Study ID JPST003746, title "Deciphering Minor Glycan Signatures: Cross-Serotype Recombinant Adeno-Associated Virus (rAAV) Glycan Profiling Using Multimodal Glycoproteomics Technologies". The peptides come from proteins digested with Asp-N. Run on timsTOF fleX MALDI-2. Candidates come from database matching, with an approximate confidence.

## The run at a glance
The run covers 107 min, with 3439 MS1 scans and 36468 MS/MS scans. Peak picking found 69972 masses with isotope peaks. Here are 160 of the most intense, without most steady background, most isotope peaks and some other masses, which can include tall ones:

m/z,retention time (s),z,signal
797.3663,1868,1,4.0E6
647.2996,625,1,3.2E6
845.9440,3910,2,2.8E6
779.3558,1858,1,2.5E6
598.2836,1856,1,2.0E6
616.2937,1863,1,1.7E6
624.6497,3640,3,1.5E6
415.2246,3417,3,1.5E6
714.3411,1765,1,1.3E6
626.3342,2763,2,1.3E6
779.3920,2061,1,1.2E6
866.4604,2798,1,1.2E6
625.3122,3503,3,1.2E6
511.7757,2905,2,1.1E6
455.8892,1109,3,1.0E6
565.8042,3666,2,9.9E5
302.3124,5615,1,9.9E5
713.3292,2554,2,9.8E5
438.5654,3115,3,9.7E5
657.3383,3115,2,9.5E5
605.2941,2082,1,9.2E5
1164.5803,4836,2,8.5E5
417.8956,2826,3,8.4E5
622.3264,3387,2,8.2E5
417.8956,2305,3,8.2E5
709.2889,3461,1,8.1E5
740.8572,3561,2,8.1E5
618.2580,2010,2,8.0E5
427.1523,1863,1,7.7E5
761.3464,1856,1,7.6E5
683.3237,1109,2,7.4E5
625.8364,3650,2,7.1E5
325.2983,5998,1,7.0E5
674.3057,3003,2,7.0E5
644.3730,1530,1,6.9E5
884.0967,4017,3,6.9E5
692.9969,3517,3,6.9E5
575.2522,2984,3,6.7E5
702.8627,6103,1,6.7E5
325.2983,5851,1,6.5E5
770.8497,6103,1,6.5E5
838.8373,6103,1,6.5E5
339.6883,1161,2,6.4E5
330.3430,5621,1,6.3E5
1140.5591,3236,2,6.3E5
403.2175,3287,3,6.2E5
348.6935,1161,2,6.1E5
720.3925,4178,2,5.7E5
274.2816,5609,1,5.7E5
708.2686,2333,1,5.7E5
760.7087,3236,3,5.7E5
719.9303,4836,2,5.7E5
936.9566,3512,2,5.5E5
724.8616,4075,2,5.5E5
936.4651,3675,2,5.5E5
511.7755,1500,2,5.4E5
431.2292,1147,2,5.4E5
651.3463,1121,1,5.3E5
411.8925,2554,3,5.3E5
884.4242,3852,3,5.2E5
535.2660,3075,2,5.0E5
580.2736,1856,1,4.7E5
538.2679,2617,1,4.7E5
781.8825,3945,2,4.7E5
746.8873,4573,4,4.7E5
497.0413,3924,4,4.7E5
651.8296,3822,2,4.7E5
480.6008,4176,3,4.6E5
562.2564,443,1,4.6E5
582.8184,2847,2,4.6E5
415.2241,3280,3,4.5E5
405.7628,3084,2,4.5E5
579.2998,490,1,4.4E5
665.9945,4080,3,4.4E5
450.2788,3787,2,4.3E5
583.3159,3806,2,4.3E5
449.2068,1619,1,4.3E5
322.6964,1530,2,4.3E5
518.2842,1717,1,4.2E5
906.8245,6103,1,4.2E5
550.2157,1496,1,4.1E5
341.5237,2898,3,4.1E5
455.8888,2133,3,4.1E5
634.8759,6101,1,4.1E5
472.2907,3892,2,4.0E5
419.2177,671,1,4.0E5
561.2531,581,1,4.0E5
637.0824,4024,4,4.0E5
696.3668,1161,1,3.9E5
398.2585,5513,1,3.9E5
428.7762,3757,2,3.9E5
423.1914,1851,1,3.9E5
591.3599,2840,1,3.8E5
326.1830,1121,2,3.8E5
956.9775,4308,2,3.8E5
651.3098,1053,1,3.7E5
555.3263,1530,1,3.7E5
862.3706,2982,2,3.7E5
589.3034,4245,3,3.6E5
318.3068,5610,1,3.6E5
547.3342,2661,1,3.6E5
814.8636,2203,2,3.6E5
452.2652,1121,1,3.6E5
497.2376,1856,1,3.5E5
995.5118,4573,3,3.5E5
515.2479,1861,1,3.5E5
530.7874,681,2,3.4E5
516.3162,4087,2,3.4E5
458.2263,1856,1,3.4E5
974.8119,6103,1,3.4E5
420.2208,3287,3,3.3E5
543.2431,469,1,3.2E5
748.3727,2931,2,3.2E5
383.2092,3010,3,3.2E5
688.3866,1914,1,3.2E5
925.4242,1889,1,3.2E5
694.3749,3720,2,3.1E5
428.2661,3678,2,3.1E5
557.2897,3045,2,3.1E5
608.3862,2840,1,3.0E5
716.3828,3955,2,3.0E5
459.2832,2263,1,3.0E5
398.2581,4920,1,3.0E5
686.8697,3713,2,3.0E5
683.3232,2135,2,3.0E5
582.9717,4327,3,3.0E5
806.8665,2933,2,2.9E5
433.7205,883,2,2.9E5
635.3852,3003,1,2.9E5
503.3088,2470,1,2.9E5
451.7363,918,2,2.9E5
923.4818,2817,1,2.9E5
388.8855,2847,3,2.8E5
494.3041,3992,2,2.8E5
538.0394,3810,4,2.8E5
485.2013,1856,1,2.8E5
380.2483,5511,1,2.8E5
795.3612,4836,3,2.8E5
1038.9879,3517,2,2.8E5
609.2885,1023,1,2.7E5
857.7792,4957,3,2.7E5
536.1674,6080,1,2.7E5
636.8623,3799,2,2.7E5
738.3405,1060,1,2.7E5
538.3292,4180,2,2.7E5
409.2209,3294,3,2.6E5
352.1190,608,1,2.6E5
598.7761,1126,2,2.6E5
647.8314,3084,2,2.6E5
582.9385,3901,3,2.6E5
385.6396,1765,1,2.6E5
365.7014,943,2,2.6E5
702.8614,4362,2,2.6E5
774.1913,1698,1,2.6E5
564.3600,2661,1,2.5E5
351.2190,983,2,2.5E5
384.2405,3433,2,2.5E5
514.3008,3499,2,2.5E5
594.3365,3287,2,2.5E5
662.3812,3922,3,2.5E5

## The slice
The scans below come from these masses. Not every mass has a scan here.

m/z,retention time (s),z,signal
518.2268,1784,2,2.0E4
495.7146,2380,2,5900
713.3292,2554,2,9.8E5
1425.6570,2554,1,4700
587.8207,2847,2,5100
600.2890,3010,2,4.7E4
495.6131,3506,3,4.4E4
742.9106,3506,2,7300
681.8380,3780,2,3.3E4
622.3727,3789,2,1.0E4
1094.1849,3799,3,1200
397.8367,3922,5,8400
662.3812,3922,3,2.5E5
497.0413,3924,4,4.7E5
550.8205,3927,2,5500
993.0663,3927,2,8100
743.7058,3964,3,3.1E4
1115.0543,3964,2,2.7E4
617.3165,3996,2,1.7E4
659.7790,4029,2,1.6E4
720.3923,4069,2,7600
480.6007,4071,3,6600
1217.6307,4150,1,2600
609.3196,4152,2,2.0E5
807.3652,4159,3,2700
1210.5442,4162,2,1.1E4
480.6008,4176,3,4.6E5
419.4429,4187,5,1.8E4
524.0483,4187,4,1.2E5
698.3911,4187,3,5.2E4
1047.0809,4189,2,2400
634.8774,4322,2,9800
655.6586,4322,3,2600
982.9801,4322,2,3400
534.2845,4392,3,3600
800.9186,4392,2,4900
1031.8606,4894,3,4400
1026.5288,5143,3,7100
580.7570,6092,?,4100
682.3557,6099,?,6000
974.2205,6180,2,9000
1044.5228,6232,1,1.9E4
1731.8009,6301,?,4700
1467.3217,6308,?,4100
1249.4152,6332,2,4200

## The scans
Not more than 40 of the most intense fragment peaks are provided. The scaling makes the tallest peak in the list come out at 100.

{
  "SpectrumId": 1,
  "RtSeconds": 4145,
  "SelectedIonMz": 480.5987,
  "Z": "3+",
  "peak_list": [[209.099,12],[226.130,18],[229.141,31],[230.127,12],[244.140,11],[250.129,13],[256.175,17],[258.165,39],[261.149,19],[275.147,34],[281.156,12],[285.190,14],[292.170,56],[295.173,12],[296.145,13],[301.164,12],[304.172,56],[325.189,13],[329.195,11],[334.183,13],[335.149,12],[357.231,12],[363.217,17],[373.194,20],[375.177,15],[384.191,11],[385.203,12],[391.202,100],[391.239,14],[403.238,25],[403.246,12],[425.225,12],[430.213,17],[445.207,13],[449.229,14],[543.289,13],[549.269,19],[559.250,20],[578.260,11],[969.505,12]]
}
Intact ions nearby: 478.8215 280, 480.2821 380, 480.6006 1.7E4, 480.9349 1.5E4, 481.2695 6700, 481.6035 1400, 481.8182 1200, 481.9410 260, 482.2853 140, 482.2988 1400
Rank 1: DKFVEGLYKVEL (prob. 60%)
Identified fragments:
261.149	y(2)
373.194	b(3)-H2O
391.202	b(3)

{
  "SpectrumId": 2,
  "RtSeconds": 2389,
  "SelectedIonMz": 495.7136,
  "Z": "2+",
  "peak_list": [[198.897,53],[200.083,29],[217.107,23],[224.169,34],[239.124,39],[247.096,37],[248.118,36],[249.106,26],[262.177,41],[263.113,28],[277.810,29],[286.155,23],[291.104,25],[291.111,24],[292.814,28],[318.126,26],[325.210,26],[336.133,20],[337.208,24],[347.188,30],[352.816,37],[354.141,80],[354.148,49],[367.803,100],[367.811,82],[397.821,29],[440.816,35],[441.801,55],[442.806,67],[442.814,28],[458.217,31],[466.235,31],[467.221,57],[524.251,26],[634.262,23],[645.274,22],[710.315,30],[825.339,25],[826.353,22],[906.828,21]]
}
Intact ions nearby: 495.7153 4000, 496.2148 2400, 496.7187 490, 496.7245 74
Rank 1: DTHLGGEDF (prob. 99%)
Identified fragments:
336.133	b(3)-H2O
354.141	b(3)
467.221	b(4)
524.251	b(5)
710.315	b(7)
825.339	b(8)

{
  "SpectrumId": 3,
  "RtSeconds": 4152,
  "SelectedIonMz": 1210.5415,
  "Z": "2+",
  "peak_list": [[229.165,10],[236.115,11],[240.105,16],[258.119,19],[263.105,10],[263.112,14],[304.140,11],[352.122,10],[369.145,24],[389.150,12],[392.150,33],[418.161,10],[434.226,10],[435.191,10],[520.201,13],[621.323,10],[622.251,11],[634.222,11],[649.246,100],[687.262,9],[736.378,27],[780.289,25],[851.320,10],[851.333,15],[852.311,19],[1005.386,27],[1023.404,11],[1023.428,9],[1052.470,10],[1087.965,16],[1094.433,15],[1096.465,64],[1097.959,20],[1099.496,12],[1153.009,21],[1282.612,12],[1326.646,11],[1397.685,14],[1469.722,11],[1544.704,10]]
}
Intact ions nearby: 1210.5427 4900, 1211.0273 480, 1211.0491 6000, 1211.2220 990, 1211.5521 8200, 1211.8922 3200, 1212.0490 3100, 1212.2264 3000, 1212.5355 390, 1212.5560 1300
Rank 1: DFEQEMATAASSSSLEKSYELP (prob. 99%)
Identified fragments:
263.105	b(2)
389.150	int(QEM)
392.150	b(3)
520.201	b(4)
649.246	b(5)
736.378	y(6)
780.289	b(6)
851.320	b(7)
1005.386	b(9)-H2O
1023.404	b(9)
1023.428	b(19)-NH3++
1087.965	b(20)-NH3++
1094.433	b(10)
1096.465	b(20)++
1153.009	b(21)++
1326.646	y(12)
1397.685	y(13)

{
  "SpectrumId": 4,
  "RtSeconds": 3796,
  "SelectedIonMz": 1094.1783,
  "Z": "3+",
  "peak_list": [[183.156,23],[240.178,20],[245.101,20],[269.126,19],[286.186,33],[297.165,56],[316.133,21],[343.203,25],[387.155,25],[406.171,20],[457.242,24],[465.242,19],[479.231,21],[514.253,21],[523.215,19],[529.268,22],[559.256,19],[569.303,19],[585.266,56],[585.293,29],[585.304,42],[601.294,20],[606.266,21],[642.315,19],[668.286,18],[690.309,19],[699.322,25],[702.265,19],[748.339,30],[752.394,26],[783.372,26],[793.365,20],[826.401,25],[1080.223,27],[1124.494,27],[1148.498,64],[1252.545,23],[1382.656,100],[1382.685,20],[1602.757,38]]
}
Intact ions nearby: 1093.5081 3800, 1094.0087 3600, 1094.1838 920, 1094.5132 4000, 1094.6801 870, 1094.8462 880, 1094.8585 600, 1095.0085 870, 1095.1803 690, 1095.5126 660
Rank 1: DAEAGPSGSQQLQIPAQPASSLGADTMSAGGGGPLG (prob. 60%)
Identified fragments:
269.126	int(GGGP)
343.203	y(4)
387.155	b(4)
457.242	y(6)
514.253	y(7)
523.215	b(6)-H2O
585.266	int(PSGSQQ)
585.304	y(8)
1124.494	b(12)-NH3
1252.545	b(13)-NH3
1382.656	b(14)
1602.757	y(19)

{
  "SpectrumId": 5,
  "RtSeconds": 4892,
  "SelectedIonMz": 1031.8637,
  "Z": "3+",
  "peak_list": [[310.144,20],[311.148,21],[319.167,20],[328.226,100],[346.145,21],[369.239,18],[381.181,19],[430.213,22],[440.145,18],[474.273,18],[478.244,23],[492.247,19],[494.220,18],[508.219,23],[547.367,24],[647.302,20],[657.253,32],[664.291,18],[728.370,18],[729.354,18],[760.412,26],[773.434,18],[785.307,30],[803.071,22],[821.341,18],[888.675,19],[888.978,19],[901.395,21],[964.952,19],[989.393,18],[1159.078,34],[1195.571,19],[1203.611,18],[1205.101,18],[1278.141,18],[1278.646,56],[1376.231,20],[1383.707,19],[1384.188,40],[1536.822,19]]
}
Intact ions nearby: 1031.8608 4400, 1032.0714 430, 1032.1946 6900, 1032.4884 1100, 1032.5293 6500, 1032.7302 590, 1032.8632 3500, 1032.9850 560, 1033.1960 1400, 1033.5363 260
Rank 1: DPPM(ox)EAAGFTAQVIILNHPGQISAGYAPVL (prob. 60%)
Identified fragments:
310.144	b(3)
328.226	y(3)
657.253	b(6)
664.291	b(7)-CH4SO
760.412	y(15)-NH3++
785.307	b(8)
1159.078	b(22)++
1383.707	b(27)++
1384.188	y(27)-NH3++
1536.822	y(15)

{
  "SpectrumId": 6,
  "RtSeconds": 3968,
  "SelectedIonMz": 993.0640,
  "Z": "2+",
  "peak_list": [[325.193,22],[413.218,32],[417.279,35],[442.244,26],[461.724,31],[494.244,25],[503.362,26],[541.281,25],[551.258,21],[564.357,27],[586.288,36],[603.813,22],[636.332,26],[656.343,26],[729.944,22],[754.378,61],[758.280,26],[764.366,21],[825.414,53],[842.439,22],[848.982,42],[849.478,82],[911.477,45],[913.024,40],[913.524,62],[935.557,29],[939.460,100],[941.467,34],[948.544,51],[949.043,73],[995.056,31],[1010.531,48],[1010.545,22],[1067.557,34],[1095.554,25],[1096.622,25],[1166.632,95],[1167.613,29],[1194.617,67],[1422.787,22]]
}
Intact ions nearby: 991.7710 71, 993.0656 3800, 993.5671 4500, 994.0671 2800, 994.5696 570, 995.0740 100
Rank 1: DAVRGSPAANVGVKVFKKAA (prob. 99%)
Identified fragments:
417.279	y(4)
442.244	b(4)
461.724	b(10)-NH3++
564.357	y(5)
586.288	b(6)
754.378	b(8)
825.414	b(9)
848.982	b(17)++
849.478	b(17)++ isotope
913.024	b(18)++
913.524	b(18)++ isotope
935.557	y(19)++
939.460	b(10)
948.544	b(19)++
949.043	b(19)++ isotope
1067.557	a(12)
1095.554	b(12)
1166.632	a(13)
1194.617	b(13)

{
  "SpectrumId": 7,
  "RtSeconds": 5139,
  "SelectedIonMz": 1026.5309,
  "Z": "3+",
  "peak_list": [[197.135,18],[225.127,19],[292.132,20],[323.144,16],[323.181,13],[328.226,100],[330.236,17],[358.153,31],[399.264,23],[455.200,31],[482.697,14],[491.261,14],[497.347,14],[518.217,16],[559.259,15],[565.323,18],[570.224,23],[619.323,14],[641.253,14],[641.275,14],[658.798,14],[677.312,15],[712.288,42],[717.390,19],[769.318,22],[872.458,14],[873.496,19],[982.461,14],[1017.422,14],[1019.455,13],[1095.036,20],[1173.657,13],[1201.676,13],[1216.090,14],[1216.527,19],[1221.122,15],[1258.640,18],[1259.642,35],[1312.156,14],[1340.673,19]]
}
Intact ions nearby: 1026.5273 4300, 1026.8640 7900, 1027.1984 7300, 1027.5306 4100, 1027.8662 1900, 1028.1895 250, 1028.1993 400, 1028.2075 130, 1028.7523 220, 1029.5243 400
Rank 1: DPPMEAAGFTAQVIILNHPGQISAGYAPVL (prob. 90%)
Identified fragments:
292.132	b(3)-H2O
328.226	y(3)
399.264	y(4)
570.224	b(5)
641.253	b(6)
712.288	b(7)
769.318	b(8)
873.496	y(17)-NH3++
1017.422	b(10)
1216.527	b(12)
1221.122	b(24)-H2O++
1258.640	b(25)++

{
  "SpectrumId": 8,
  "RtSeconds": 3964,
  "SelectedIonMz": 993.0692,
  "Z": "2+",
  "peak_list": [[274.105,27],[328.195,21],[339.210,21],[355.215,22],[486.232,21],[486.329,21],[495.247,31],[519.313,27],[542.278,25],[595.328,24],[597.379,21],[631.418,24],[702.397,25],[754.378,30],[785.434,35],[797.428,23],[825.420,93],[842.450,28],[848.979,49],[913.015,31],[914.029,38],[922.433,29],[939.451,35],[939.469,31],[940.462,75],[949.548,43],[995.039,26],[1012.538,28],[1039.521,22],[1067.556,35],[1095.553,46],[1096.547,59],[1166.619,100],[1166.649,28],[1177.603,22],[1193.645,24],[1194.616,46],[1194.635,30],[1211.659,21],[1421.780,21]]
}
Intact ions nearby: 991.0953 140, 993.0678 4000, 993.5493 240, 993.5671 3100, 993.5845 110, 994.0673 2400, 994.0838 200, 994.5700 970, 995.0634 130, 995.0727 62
The same precursor as scan 6 and at about the same time. Shared peaks include scan 6's b(8), b(9), b(10), b(12), b(13), b(17)++ and b(18)++.
Rank 1: DAVRGSPAANVGVKVFKKAA (prob. 90%)
Identified fragments:
702.397	b(15)-H2O++
754.378	b(8)
797.428	a(9)
825.420	b(9)
848.979	b(17)++
913.015	b(18)++
922.433	b(10)-NH3
939.469	b(10)
1067.556	a(12)
1095.553	b(12)
1096.547	b(12) isotope
1166.619	a(13)
1177.603	b(13)-NH3
1194.616	b(13)
1421.780	b(15)

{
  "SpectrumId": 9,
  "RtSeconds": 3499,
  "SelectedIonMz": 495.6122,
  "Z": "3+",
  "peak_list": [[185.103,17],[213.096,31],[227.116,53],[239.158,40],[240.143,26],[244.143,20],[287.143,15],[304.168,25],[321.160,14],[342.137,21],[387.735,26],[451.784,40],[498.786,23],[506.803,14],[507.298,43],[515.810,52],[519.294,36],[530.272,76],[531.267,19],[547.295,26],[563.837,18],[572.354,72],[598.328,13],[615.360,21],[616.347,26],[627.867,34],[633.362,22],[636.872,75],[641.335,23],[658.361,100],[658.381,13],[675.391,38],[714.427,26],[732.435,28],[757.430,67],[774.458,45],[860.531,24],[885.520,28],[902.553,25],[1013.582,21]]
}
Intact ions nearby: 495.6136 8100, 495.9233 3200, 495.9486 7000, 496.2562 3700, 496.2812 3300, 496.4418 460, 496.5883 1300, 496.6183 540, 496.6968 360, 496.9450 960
Rank 1: DPEIQKVKSRER (prob. 99%)
Identified fragments:
244.143	int(SR)
387.735	y(6)++
451.784	y(7)++
506.803	y(8)-H2O++
507.298	y(8)-NH3++
515.810	y(8)++
530.272	y(4)-NH3
547.295	y(4)
563.837	y(9)-NH3++
572.354	y(9)++
627.867	y(10)-H2O++
636.872	y(10)++
658.361	y(5)-NH3
675.391	y(5)
757.430	y(6)-NH3
774.458	y(6)
885.520	y(7)-NH3
902.553	y(7)
1013.582	y(8)-NH3

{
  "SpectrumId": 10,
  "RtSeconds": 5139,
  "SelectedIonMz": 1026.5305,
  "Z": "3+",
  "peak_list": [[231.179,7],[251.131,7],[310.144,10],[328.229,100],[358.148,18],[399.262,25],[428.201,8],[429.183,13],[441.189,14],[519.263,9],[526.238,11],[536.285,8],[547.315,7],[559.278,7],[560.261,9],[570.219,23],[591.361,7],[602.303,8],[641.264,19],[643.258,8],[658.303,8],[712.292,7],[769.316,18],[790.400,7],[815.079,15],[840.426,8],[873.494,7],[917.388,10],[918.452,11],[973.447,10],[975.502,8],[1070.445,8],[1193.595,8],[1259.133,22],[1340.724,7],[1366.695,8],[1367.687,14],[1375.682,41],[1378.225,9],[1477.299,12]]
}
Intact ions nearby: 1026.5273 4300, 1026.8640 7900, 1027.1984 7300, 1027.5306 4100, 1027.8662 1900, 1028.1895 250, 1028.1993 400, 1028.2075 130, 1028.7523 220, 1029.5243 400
Same precursor as scan 7 and at about the same time. Shared peaks include scan 7's b(5), b(6), b(7), b(8), y(3) and y(4).
Rank 1: DPPMEAAGFTAQVIILNHPGQISAGYAPVL (prob. 60%)
Identified fragments:
310.144	b(3)
328.229	y(3)
399.262	y(4)
429.183	int(PMEA)
526.238	int(PPMEA)
570.219	b(5)
641.264	b(6)
712.292	b(7)
769.316	b(8)
873.494	y(17)-NH3++
1070.445	b(11)-H2O
1366.695	b(27)-H2O++
1375.682	b(27)++

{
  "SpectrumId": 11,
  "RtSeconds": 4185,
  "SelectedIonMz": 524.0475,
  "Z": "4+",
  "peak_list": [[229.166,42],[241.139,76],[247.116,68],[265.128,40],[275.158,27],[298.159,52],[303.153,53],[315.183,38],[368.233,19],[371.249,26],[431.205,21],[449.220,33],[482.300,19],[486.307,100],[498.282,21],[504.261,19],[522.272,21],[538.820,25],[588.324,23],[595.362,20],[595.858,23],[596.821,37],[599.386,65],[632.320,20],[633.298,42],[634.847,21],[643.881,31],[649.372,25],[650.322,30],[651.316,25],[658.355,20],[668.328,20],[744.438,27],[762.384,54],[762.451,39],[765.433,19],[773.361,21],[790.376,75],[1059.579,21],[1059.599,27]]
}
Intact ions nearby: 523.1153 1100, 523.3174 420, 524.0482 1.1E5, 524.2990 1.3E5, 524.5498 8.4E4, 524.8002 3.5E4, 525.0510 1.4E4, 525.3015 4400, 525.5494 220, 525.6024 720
Rank 1: EYRTTRPIGTRYLTRPL (prob. 99%)
Identified fragments:
315.183	int(GTR)
368.233	y(3)-NH3
431.205	b(3)-H2O
449.220	b(3)
486.307	y(4)
522.272	int(YRTT)
538.820	y(9)++
588.324	b(10)++
595.362	y(10)++
599.386	y(5)
633.298	b(5)-H2O
643.881	y(11)++
651.316	b(5)
744.438	y(6)-H2O
762.451	y(6)
790.376	b(6)-NH3
1059.599	y(9)-NH3

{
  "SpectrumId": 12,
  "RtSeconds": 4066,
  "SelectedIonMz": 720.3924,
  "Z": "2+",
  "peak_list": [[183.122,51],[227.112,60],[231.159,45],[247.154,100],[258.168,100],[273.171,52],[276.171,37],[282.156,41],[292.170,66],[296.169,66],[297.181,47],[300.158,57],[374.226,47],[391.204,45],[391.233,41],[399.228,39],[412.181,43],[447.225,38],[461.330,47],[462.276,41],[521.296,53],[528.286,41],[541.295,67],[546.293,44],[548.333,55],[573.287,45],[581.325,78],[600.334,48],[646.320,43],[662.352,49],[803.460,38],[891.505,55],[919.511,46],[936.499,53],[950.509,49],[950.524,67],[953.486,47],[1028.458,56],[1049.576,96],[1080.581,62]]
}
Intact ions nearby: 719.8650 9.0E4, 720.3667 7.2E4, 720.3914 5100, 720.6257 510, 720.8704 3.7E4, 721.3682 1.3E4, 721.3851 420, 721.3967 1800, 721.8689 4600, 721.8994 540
Rank 1: DKFVEGLYKVEL (prob. 90%)
Identified fragments:
391.204	b(3)
581.325	b(10)-H2O++
646.320	b(11)-NH3++
803.460	y(7)-H2O
950.524	y(8)
1049.576	y(9)
1080.581	b(9)

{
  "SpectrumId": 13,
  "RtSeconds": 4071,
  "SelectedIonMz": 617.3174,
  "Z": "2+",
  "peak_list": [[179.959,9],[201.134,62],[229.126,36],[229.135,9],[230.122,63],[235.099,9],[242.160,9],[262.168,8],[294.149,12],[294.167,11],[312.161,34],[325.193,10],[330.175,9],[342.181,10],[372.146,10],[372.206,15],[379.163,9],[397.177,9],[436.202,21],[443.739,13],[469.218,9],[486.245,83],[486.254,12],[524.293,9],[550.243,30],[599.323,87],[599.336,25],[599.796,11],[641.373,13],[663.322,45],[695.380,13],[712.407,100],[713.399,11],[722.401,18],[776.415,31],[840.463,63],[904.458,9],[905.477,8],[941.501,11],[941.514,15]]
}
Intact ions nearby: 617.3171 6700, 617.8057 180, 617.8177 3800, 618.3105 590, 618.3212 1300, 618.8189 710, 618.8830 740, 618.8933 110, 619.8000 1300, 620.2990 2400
Rank 1: DLTQLLNNM(ox)R (prob. 99%)
Identified fragments:
312.161	b(3)-H2O
436.202	y(3)
486.245	y(4)-CH4SO
550.243	y(4)
663.322	y(5)
776.415	y(6)
904.458	y(7)

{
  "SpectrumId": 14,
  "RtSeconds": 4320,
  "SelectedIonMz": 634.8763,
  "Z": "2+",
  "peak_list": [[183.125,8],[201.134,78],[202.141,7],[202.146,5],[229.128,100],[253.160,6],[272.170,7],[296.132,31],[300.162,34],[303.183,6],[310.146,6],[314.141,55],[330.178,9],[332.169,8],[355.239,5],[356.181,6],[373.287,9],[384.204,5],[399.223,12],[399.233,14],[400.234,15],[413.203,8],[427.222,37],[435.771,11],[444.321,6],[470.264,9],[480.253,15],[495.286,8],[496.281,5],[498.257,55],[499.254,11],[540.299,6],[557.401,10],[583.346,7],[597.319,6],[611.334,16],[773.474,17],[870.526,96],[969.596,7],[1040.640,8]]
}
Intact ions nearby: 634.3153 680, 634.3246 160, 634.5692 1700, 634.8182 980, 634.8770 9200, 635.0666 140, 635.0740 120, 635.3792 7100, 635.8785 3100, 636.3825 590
Rank 1: DLAVPSELALLK (prob. 99%)
Identified fragments:
373.287	y(3)
399.223	b(4)
413.203	int(VPSE)
427.222	int(PSEL)
435.771	y(8)++
444.321	y(4)
496.281	b(5)
498.257	int(PSELA)
557.401	y(5)
773.474	y(7)
870.526	y(8)
969.596	y(9)
1040.640	y(10)

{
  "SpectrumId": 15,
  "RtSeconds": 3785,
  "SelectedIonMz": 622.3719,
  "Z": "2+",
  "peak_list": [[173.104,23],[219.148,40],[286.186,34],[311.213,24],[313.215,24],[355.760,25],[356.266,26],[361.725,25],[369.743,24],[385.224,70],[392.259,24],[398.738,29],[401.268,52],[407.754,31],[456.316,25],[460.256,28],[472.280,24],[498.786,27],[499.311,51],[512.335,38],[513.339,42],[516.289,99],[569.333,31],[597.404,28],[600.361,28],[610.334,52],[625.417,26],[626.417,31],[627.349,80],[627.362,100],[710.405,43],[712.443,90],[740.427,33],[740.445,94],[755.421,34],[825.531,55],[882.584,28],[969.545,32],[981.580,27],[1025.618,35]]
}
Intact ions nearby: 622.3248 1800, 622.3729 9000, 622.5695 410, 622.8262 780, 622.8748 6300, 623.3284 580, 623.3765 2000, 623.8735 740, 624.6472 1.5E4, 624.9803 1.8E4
Rank 1: DLRNKILTATV (prob. 90%)
Identified fragments:
361.725	b(6)-H2O++
385.224	b(3)
456.316	int(KILT)
499.311	y(9)-H2O++
610.334	b(5)-NH3
627.362	b(5)
712.443	a(6)
740.445	b(6)
1025.618	b(9)

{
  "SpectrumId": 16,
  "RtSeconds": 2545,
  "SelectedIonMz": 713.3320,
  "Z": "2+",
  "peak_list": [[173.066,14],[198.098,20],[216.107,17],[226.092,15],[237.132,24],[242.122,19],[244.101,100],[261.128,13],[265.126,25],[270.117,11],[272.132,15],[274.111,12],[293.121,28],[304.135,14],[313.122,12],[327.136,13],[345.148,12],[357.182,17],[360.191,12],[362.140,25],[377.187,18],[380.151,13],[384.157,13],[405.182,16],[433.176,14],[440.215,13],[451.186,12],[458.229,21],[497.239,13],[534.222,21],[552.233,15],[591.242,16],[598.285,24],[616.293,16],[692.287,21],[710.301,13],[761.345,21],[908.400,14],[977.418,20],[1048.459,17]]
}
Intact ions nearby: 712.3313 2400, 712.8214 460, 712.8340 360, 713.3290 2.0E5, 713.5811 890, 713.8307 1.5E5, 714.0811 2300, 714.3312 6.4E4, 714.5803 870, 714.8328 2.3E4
Rank 1: DGALTGTYESAVGNA (prob. 90%)
Identified fragments:
357.182	b(4)
360.191	y(4)
362.140	int(YES-H2O)
380.151	int(YES)
440.215	b(5)-H2O
451.186	int(GTYE)
458.229	b(5)
497.239	b(6)-H2O
598.285	b(7)-H2O
616.293	b(7)
761.345	b(8)-H2O
908.400	b(9)
977.418	b(10)-H2O
1048.459	b(11)-H2O

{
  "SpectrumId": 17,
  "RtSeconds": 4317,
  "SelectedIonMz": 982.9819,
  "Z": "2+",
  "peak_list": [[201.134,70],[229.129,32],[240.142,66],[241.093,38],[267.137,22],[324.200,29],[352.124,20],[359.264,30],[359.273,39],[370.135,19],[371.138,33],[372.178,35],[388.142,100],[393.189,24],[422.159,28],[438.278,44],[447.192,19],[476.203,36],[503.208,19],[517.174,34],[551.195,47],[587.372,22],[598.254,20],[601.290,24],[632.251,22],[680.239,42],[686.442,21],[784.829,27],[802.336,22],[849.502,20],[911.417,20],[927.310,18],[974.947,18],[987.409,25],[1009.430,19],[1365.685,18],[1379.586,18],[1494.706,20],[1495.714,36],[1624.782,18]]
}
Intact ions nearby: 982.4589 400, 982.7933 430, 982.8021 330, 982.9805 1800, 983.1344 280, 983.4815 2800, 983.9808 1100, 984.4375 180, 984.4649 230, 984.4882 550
Rank 1: EVLEEEEEEYVVEKVL (prob. 90%)
Identified fragments:
359.264	y(3)
587.372	y(5)
686.442	y(6)
849.502	y(7)
987.409	b(8)
1365.685	y(11)
1494.706	y(12)
1495.714	y(12) isotope

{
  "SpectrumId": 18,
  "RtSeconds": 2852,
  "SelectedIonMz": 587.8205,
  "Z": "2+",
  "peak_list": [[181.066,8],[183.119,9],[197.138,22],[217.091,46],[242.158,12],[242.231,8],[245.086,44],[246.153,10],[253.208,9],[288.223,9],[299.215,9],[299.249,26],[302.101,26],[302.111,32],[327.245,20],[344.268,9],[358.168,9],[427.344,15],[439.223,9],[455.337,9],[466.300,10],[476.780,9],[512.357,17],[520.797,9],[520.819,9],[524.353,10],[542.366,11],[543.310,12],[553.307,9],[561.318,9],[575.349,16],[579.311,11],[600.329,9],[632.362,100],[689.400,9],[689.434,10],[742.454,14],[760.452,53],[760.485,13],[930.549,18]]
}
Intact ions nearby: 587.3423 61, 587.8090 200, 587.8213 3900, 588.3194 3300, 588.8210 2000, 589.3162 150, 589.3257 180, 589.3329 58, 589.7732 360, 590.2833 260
Rank 1: DEGLKGK(me2)ISEA (prob. 40%) / DEGLKGK(me2)LSEA (prob. 40%)
Mass alone cannot separate the I and L versions.
Identified fragments for the first candidate:
302.101	b(3)
455.337	int(LKGK(me2))
575.349	y(5)
579.311	precursor-NH3++
632.362	y(6)
742.454	y(7)-H2O
760.452	y(7)
930.549	y(9)

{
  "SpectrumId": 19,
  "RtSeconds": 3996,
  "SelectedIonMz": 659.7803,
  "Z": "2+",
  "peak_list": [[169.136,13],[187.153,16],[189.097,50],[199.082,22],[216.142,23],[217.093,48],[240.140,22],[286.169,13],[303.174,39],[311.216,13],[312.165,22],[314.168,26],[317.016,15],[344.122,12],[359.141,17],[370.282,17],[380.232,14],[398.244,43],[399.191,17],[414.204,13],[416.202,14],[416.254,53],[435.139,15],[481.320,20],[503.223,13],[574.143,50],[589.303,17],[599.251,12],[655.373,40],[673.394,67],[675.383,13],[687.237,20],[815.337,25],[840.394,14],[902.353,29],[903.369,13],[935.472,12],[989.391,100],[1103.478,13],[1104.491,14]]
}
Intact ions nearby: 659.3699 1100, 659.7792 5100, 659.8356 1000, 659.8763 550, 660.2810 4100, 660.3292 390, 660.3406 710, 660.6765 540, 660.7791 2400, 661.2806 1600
Rank 1: DTISSKLKEC[+45.9877]C[+45.9877] (prob. 90%)
Identified fragments:
317.016	y(2)
344.122	y(5)++
370.282	int(KLK)
399.191	b(4)-H2O
416.254	int(ISSK)
574.143	y(4)
687.237	y(5)
815.337	y(6)
902.353	y(7)
989.391	y(8)

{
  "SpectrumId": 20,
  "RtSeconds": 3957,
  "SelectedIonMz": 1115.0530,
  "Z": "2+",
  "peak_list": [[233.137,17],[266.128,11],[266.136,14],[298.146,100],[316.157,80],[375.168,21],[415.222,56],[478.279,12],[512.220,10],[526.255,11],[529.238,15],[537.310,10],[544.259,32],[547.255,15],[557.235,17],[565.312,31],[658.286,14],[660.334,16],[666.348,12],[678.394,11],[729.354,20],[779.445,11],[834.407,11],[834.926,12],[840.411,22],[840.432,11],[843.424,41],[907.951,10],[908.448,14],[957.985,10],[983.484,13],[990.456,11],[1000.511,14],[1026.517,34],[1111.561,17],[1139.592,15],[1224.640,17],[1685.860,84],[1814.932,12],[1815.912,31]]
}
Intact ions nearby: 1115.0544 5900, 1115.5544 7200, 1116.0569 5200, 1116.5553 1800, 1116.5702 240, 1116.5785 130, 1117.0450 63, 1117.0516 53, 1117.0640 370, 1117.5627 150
Rank 1: DTVVEPYNATLSVHQLVENT (prob. 90%)
Identified fragments:
415.222	b(4)
478.279	int(VHQL)
526.255	b(5)-H2O
544.259	b(5)
660.334	int(PYNATL)
834.407	y(15)-H2O++
834.926	y(15)-NH3++
840.411	y(7)
843.424	y(15)++
907.951	y(16)++
908.448	y(16)++ isotope
1026.517	y(9)
1139.592	y(10)
1685.860	y(15)

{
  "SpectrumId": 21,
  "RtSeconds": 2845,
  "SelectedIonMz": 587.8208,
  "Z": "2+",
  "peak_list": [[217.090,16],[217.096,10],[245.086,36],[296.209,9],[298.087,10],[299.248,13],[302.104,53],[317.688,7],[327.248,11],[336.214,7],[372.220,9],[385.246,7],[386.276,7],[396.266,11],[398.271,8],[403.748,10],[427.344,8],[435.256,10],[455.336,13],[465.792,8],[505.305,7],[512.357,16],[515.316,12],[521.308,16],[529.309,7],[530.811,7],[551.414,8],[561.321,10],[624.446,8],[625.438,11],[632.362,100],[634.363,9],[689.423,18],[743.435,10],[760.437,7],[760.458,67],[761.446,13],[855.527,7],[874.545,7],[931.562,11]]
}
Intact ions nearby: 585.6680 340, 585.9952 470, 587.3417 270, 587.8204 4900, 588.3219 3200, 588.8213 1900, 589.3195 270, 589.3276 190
Rank 1: DEGLKGK(me2)ISEA (prob. 45%) / DEGLKGK(me2)LSEA (prob. 45%)
Mass alone cannot separate the I and L versions.
Identified fragments for the first candidate:
302.104	b(3)
372.220	y(7)-NH3++
435.256	b(8)++
455.336	int(LKGK(me2))
465.792	y(9)++
521.308	y(10)-H2O++
632.362	y(6)
743.435	y(7)-NH3
760.458	y(7)
855.527	y(8)-H2O

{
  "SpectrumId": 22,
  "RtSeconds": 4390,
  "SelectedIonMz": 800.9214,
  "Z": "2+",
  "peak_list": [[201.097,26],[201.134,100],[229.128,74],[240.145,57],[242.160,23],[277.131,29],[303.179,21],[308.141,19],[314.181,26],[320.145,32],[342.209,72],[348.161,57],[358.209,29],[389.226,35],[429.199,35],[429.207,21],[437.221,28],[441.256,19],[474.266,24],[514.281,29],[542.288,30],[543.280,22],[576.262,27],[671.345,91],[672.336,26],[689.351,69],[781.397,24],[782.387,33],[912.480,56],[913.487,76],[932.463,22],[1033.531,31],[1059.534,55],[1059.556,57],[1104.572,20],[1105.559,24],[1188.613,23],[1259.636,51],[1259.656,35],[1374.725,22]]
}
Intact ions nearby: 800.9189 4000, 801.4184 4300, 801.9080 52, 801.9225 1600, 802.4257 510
Rank 1: DLIAEFLQSQKTAH (prob. 90%)
Identified fragments:
342.209	b(3)
358.209	int(QKT)
542.288	b(5)
671.345	y(6)
689.351	b(6)
781.397	y(7)-H2O
782.387	y(7)-NH3
912.480	y(8)
1059.556	y(9)
1188.613	y(10)
1259.636	y(11)
1374.725	b(12)

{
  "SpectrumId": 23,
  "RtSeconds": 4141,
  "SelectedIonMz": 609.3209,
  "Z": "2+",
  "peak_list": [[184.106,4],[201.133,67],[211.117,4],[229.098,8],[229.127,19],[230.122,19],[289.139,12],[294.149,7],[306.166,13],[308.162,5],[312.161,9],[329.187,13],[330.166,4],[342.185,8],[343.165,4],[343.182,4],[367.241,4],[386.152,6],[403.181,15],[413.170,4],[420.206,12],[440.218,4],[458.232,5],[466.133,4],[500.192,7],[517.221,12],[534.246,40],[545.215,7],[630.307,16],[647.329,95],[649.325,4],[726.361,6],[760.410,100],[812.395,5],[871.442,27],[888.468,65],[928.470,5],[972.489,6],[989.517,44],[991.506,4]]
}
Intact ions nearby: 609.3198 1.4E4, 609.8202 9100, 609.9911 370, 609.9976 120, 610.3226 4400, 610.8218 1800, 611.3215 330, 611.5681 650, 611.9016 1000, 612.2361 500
Against scan 13, this peptide measures about 15.99 Da lighter. Shifted by that mass: that scan's y(3) to 420.206, y(4) to 534.246, y(5) to 647.329, y(6) to 760.410, y(7) to 888.468.
Rank 1: DLTQLLNNMR (prob. 99%)
Identified fragments:
312.161	b(3)-H2O
330.166	b(3)
403.181	y(3)-NH3
420.206	y(3)
440.218	b(4)-H2O
458.232	b(4)
517.221	y(4)-NH3
534.246	y(4)
630.307	y(5)-NH3
647.329	y(5)
760.410	y(6)
871.442	y(7)-NH3
888.468	y(7)
972.489	y(8)-NH3
989.517	y(8)

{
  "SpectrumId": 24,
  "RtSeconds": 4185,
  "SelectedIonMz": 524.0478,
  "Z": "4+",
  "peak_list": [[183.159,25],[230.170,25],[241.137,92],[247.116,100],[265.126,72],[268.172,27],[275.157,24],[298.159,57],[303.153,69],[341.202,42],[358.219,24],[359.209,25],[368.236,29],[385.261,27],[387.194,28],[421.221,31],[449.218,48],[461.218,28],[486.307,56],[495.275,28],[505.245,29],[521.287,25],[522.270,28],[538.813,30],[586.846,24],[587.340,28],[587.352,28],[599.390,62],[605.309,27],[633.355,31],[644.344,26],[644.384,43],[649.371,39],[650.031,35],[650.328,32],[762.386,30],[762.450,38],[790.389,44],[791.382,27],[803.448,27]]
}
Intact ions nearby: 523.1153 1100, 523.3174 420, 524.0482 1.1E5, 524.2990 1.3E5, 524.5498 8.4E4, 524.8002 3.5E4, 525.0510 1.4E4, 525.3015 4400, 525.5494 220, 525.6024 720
The same precursor as scan 11 and at about the same time. Shared peaks include that scan's b(3), y(4), y(5), y(6) and y(9)++.
Rank 1: EYRTTRPIGTRYLTRPL (prob. 90%)
Identified fragments:
368.236	y(3)-NH3
385.261	y(3)
421.221	a(3)
449.218	b(3)
486.307	y(4)
522.270	int(YRTT)
538.813	y(9)++
586.846	y(10)-NH3++
587.352	y(10)-NH3++ isotope
599.390	y(5)
762.450	y(6)
790.389	b(6)-NH3

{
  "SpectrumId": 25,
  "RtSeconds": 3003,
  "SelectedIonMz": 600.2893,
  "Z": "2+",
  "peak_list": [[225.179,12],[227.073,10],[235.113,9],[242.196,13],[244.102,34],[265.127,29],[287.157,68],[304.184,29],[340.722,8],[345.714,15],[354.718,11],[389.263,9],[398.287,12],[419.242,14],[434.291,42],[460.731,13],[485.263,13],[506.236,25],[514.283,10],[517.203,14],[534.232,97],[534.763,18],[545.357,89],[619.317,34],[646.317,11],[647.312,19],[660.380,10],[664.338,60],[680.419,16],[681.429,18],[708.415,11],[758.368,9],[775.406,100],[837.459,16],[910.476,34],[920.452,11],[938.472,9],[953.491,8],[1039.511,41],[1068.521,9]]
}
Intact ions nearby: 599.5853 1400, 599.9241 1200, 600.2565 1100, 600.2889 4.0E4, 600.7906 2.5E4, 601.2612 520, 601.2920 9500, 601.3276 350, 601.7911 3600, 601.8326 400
Rank 1: DDFRLKYEN (prob. 99%)
Identified fragments:
398.287	int(RLK)
460.731	b(7)-H2O++
485.263	y(7)++
506.236	a(4)
517.203	b(4)-NH3
534.232	b(4)
545.357	int(FRLK)
619.317	a(5)
647.312	b(5)
758.368	b(6)-NH3
775.406	b(6)
910.476	a(7)
920.452	b(7)-H2O
938.472	b(7)

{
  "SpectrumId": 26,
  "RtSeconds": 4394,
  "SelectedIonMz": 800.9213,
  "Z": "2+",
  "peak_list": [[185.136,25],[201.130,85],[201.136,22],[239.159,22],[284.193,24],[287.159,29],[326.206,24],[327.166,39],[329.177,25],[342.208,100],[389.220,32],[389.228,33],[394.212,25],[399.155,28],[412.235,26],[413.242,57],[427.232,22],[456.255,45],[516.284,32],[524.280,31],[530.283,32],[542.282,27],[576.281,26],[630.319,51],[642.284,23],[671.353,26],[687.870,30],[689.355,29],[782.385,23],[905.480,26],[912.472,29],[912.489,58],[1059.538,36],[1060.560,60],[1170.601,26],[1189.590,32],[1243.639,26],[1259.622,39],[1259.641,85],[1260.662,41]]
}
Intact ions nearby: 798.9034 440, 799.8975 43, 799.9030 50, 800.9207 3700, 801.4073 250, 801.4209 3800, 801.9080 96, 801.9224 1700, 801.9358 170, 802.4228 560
Same precursor as scan 22 and at about the same time. Shared peaks include scan 22's b(3), b(5), b(6), y(6), y(8), y(9) and y(11).
Rank 1: DLIAEFLQSQKTAH (prob. 99%)
Identified fragments:
342.208	b(3)
389.220	int(FLQ)
413.242	b(4)
456.255	y(4)
524.280	b(5)-H2O
530.283	y(9)++
542.282	b(5)
630.319	y(11)++
671.353	y(6)
687.870	b(12)++
689.355	b(6)
782.385	y(7)-NH3
912.489	y(8)
1059.538	y(9)
1170.601	y(10)-H2O
1259.641	y(11)

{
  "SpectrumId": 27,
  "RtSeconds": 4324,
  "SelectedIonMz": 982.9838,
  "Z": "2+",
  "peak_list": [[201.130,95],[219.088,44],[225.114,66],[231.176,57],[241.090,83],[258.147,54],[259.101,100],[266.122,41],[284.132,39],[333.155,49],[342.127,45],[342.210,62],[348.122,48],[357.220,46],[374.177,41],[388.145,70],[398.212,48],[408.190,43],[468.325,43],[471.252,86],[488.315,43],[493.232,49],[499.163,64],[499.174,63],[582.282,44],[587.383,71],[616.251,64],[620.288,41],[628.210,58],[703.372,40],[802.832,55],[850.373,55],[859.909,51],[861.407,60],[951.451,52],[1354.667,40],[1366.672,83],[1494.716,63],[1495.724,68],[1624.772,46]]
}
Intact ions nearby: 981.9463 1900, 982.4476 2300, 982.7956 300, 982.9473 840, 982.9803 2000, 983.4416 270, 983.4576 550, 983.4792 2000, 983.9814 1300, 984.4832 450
Rank 1: EVLEEEEEEYVVEKVL (prob. 60%)
Identified fragments:
471.252	b(4)
488.315	y(4)
582.282	b(5)-H2O
587.383	y(5)
859.909	y(14)-H2O++
1494.716	y(12)
1495.724	y(12) isotope

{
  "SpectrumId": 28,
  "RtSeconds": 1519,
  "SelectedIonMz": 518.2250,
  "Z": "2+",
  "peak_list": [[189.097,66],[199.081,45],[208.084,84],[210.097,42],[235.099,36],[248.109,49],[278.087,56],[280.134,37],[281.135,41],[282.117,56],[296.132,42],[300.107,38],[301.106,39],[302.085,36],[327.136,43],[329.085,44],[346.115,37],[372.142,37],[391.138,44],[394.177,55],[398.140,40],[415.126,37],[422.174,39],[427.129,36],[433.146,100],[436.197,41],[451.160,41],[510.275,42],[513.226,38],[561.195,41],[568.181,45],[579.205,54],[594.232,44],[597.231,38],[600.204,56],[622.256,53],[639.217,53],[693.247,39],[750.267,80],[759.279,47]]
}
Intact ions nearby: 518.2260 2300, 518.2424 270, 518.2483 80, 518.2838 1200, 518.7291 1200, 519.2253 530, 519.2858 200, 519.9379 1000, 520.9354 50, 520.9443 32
Rank 1: DTM(ox)SAGGGGPLG (prob. 90%)
Identified fragments:
433.146	b(4)-H2O
561.195	b(6)-H2O
579.205	b(6)
693.247	b(8)
750.267	b(9)

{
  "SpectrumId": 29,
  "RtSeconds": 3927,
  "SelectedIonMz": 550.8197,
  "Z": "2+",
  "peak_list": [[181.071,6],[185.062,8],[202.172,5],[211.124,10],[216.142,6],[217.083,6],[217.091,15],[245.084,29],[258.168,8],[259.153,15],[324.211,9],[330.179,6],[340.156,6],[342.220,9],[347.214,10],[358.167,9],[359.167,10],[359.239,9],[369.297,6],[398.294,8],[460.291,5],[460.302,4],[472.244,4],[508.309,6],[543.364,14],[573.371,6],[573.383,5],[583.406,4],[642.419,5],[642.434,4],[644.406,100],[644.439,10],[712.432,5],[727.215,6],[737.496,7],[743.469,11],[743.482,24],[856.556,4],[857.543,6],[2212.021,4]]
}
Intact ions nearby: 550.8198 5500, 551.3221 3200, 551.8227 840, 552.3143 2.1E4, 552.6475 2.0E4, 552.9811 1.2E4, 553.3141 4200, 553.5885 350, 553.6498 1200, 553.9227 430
Rank 1: DELVAIIART (prob. 99%)
Identified fragments:
217.083	a(2)
330.179	y(3)-NH3
340.156	b(3)-H2O
358.167	b(3)
460.291	y(4)
573.371	y(5)
644.406	y(6)
743.482	y(7)
856.556	y(8)

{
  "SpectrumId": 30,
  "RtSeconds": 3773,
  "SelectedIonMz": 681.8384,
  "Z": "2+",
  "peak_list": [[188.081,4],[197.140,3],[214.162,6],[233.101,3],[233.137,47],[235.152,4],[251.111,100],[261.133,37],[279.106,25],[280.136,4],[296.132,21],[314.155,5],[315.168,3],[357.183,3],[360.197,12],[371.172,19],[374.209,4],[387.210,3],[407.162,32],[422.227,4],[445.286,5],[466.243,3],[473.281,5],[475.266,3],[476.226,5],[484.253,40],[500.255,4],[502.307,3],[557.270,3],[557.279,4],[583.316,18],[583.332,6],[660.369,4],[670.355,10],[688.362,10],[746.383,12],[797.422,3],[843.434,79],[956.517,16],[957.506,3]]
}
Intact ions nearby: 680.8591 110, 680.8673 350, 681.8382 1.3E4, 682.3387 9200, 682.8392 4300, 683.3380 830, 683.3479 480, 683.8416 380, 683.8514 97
Rank 1: DYQLPYVLGSAH (prob. 99%)
Identified fragments:
296.132	y(3)-H2O
371.172	y(4)
374.209	int(LPY)
407.162	b(3)
422.227	y(8)++
466.243	y(5)-H2O
484.253	y(5)
583.316	y(6)
746.383	y(7)
843.434	y(8)
956.517	y(9)

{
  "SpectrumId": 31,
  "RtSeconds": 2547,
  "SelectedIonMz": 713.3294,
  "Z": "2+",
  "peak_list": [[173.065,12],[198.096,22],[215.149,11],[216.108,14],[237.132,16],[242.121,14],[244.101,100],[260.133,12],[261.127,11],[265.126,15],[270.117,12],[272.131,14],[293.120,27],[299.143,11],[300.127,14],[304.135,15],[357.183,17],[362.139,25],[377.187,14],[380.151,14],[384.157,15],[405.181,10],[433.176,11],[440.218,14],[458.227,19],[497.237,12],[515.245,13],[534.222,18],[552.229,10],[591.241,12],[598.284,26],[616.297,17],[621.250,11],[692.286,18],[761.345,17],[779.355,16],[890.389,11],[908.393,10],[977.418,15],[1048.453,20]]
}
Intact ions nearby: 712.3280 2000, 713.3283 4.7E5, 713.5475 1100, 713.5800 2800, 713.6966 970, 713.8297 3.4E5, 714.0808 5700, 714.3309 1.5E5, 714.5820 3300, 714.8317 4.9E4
Same precursor as scan 16 and at about the same time. The peaks in common include that scan's b(4), b(5), b(7) and b(9).
Rank 1: DGALTGTYESAVGNA (prob. 90%)
Identified fragments:
357.183	b(4)
440.218	b(5)-H2O
458.227	b(5)
497.237	b(6)-H2O
515.245	b(6)
598.284	b(7)-H2O
616.297	b(7)
761.345	b(8)-H2O
779.355	b(8)
890.389	b(9)-H2O
908.393	b(9)
977.418	b(10)-H2O
1048.453	b(11)-H2O

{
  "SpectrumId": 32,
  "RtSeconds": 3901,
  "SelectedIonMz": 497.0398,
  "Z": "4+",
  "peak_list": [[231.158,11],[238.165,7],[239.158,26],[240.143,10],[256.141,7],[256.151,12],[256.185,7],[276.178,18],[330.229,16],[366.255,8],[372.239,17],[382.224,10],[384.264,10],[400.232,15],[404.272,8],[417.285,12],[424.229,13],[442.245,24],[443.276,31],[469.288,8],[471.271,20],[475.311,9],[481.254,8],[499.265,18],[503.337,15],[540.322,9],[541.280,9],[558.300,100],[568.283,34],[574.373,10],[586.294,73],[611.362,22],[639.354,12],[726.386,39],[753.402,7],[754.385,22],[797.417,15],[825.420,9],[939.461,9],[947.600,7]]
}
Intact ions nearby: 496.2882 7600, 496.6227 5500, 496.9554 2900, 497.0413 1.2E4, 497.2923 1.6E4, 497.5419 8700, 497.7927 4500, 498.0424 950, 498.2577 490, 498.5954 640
The same neutral mass as scan 8, at another charge. Shared peaks include that scan's b(8), b(9) and b(10).
Rank 1: DAVRGSPAANVGVKVFKKAA (prob. 90%)
Identified fragments:
400.232	int(VRGS)
417.285	y(4)
424.229	b(4)-H2O
442.245	b(4)
471.271	a(5)
481.254	b(5)-H2O
499.265	b(5)
503.337	int(KVFK)
558.300	a(6)
568.283	b(6)-H2O
586.294	b(6)
726.386	a(8)
754.385	b(8)
825.420	b(9)
939.461	b(10)
947.600	y(9)

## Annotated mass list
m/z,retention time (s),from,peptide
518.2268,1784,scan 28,DTM(ox)SAGGGGPLG
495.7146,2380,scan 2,DTHLGGEDF
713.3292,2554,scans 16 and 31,DGALTGTYESAVGNA
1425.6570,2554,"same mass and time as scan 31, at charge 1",DGALTGTYESAVGNA
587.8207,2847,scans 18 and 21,DEGLKGK(me2)ISEA (I or L uncertain)
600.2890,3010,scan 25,DDFRLKYEN
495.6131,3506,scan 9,DPEIQKVKSRER
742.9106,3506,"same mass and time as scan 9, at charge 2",DPEIQKVKSRER
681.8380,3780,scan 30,DYQLPYVLGSAH
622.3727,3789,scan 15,DLRNKILTATV
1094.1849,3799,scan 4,DAEAGPSGSQQLQIPAQPASSLGADTMSAGGGGPLG (uncertain)
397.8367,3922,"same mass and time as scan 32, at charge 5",DAVRGSPAANVGVKVFKKAA
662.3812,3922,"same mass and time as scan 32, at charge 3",DAVRGSPAANVGVKVFKKAA
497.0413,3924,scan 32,DAVRGSPAANVGVKVFKKAA
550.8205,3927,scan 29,DELVAIIART
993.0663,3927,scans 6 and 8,DAVRGSPAANVGVKVFKKAA
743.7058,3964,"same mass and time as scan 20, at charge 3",DTVVEPYNATLSVHQLVENT
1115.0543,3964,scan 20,DTVVEPYNATLSVHQLVENT
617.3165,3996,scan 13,DLTQLLNNM(ox)R
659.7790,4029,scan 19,DTISSKLKEC[+45.9877]C[+45.9877]
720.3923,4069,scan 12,DKFVEGLYKVEL
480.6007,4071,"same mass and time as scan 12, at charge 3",DKFVEGLYKVEL
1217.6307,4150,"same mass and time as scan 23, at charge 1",DLTQLLNNMR
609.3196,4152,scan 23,DLTQLLNNMR
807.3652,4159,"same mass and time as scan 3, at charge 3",DFEQEMATAASSSSLEKSYELP
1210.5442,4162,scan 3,DFEQEMATAASSSSLEKSYELP
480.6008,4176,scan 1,DKFVEGLYKVEL (uncertain)
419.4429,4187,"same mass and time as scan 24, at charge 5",EYRTTRPIGTRYLTRPL
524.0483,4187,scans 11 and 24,EYRTTRPIGTRYLTRPL
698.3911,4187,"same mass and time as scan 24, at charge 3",EYRTTRPIGTRYLTRPL
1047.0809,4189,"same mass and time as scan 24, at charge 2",EYRTTRPIGTRYLTRPL
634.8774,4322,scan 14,DLAVPSELALLK
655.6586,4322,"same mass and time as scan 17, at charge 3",EVLEEEEEEYVVEKVL
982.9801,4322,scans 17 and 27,EVLEEEEEEYVVEKVL
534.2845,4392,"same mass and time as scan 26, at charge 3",DLIAEFLQSQKTAH
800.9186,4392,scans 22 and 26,DLIAEFLQSQKTAH
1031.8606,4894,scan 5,DPPM(ox)EAAGFTAQVIILNHPGQISAGYAPVL (uncertain)
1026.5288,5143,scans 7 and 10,DPPMEAAGFTAQVIILNHPGQISAGYAPVL
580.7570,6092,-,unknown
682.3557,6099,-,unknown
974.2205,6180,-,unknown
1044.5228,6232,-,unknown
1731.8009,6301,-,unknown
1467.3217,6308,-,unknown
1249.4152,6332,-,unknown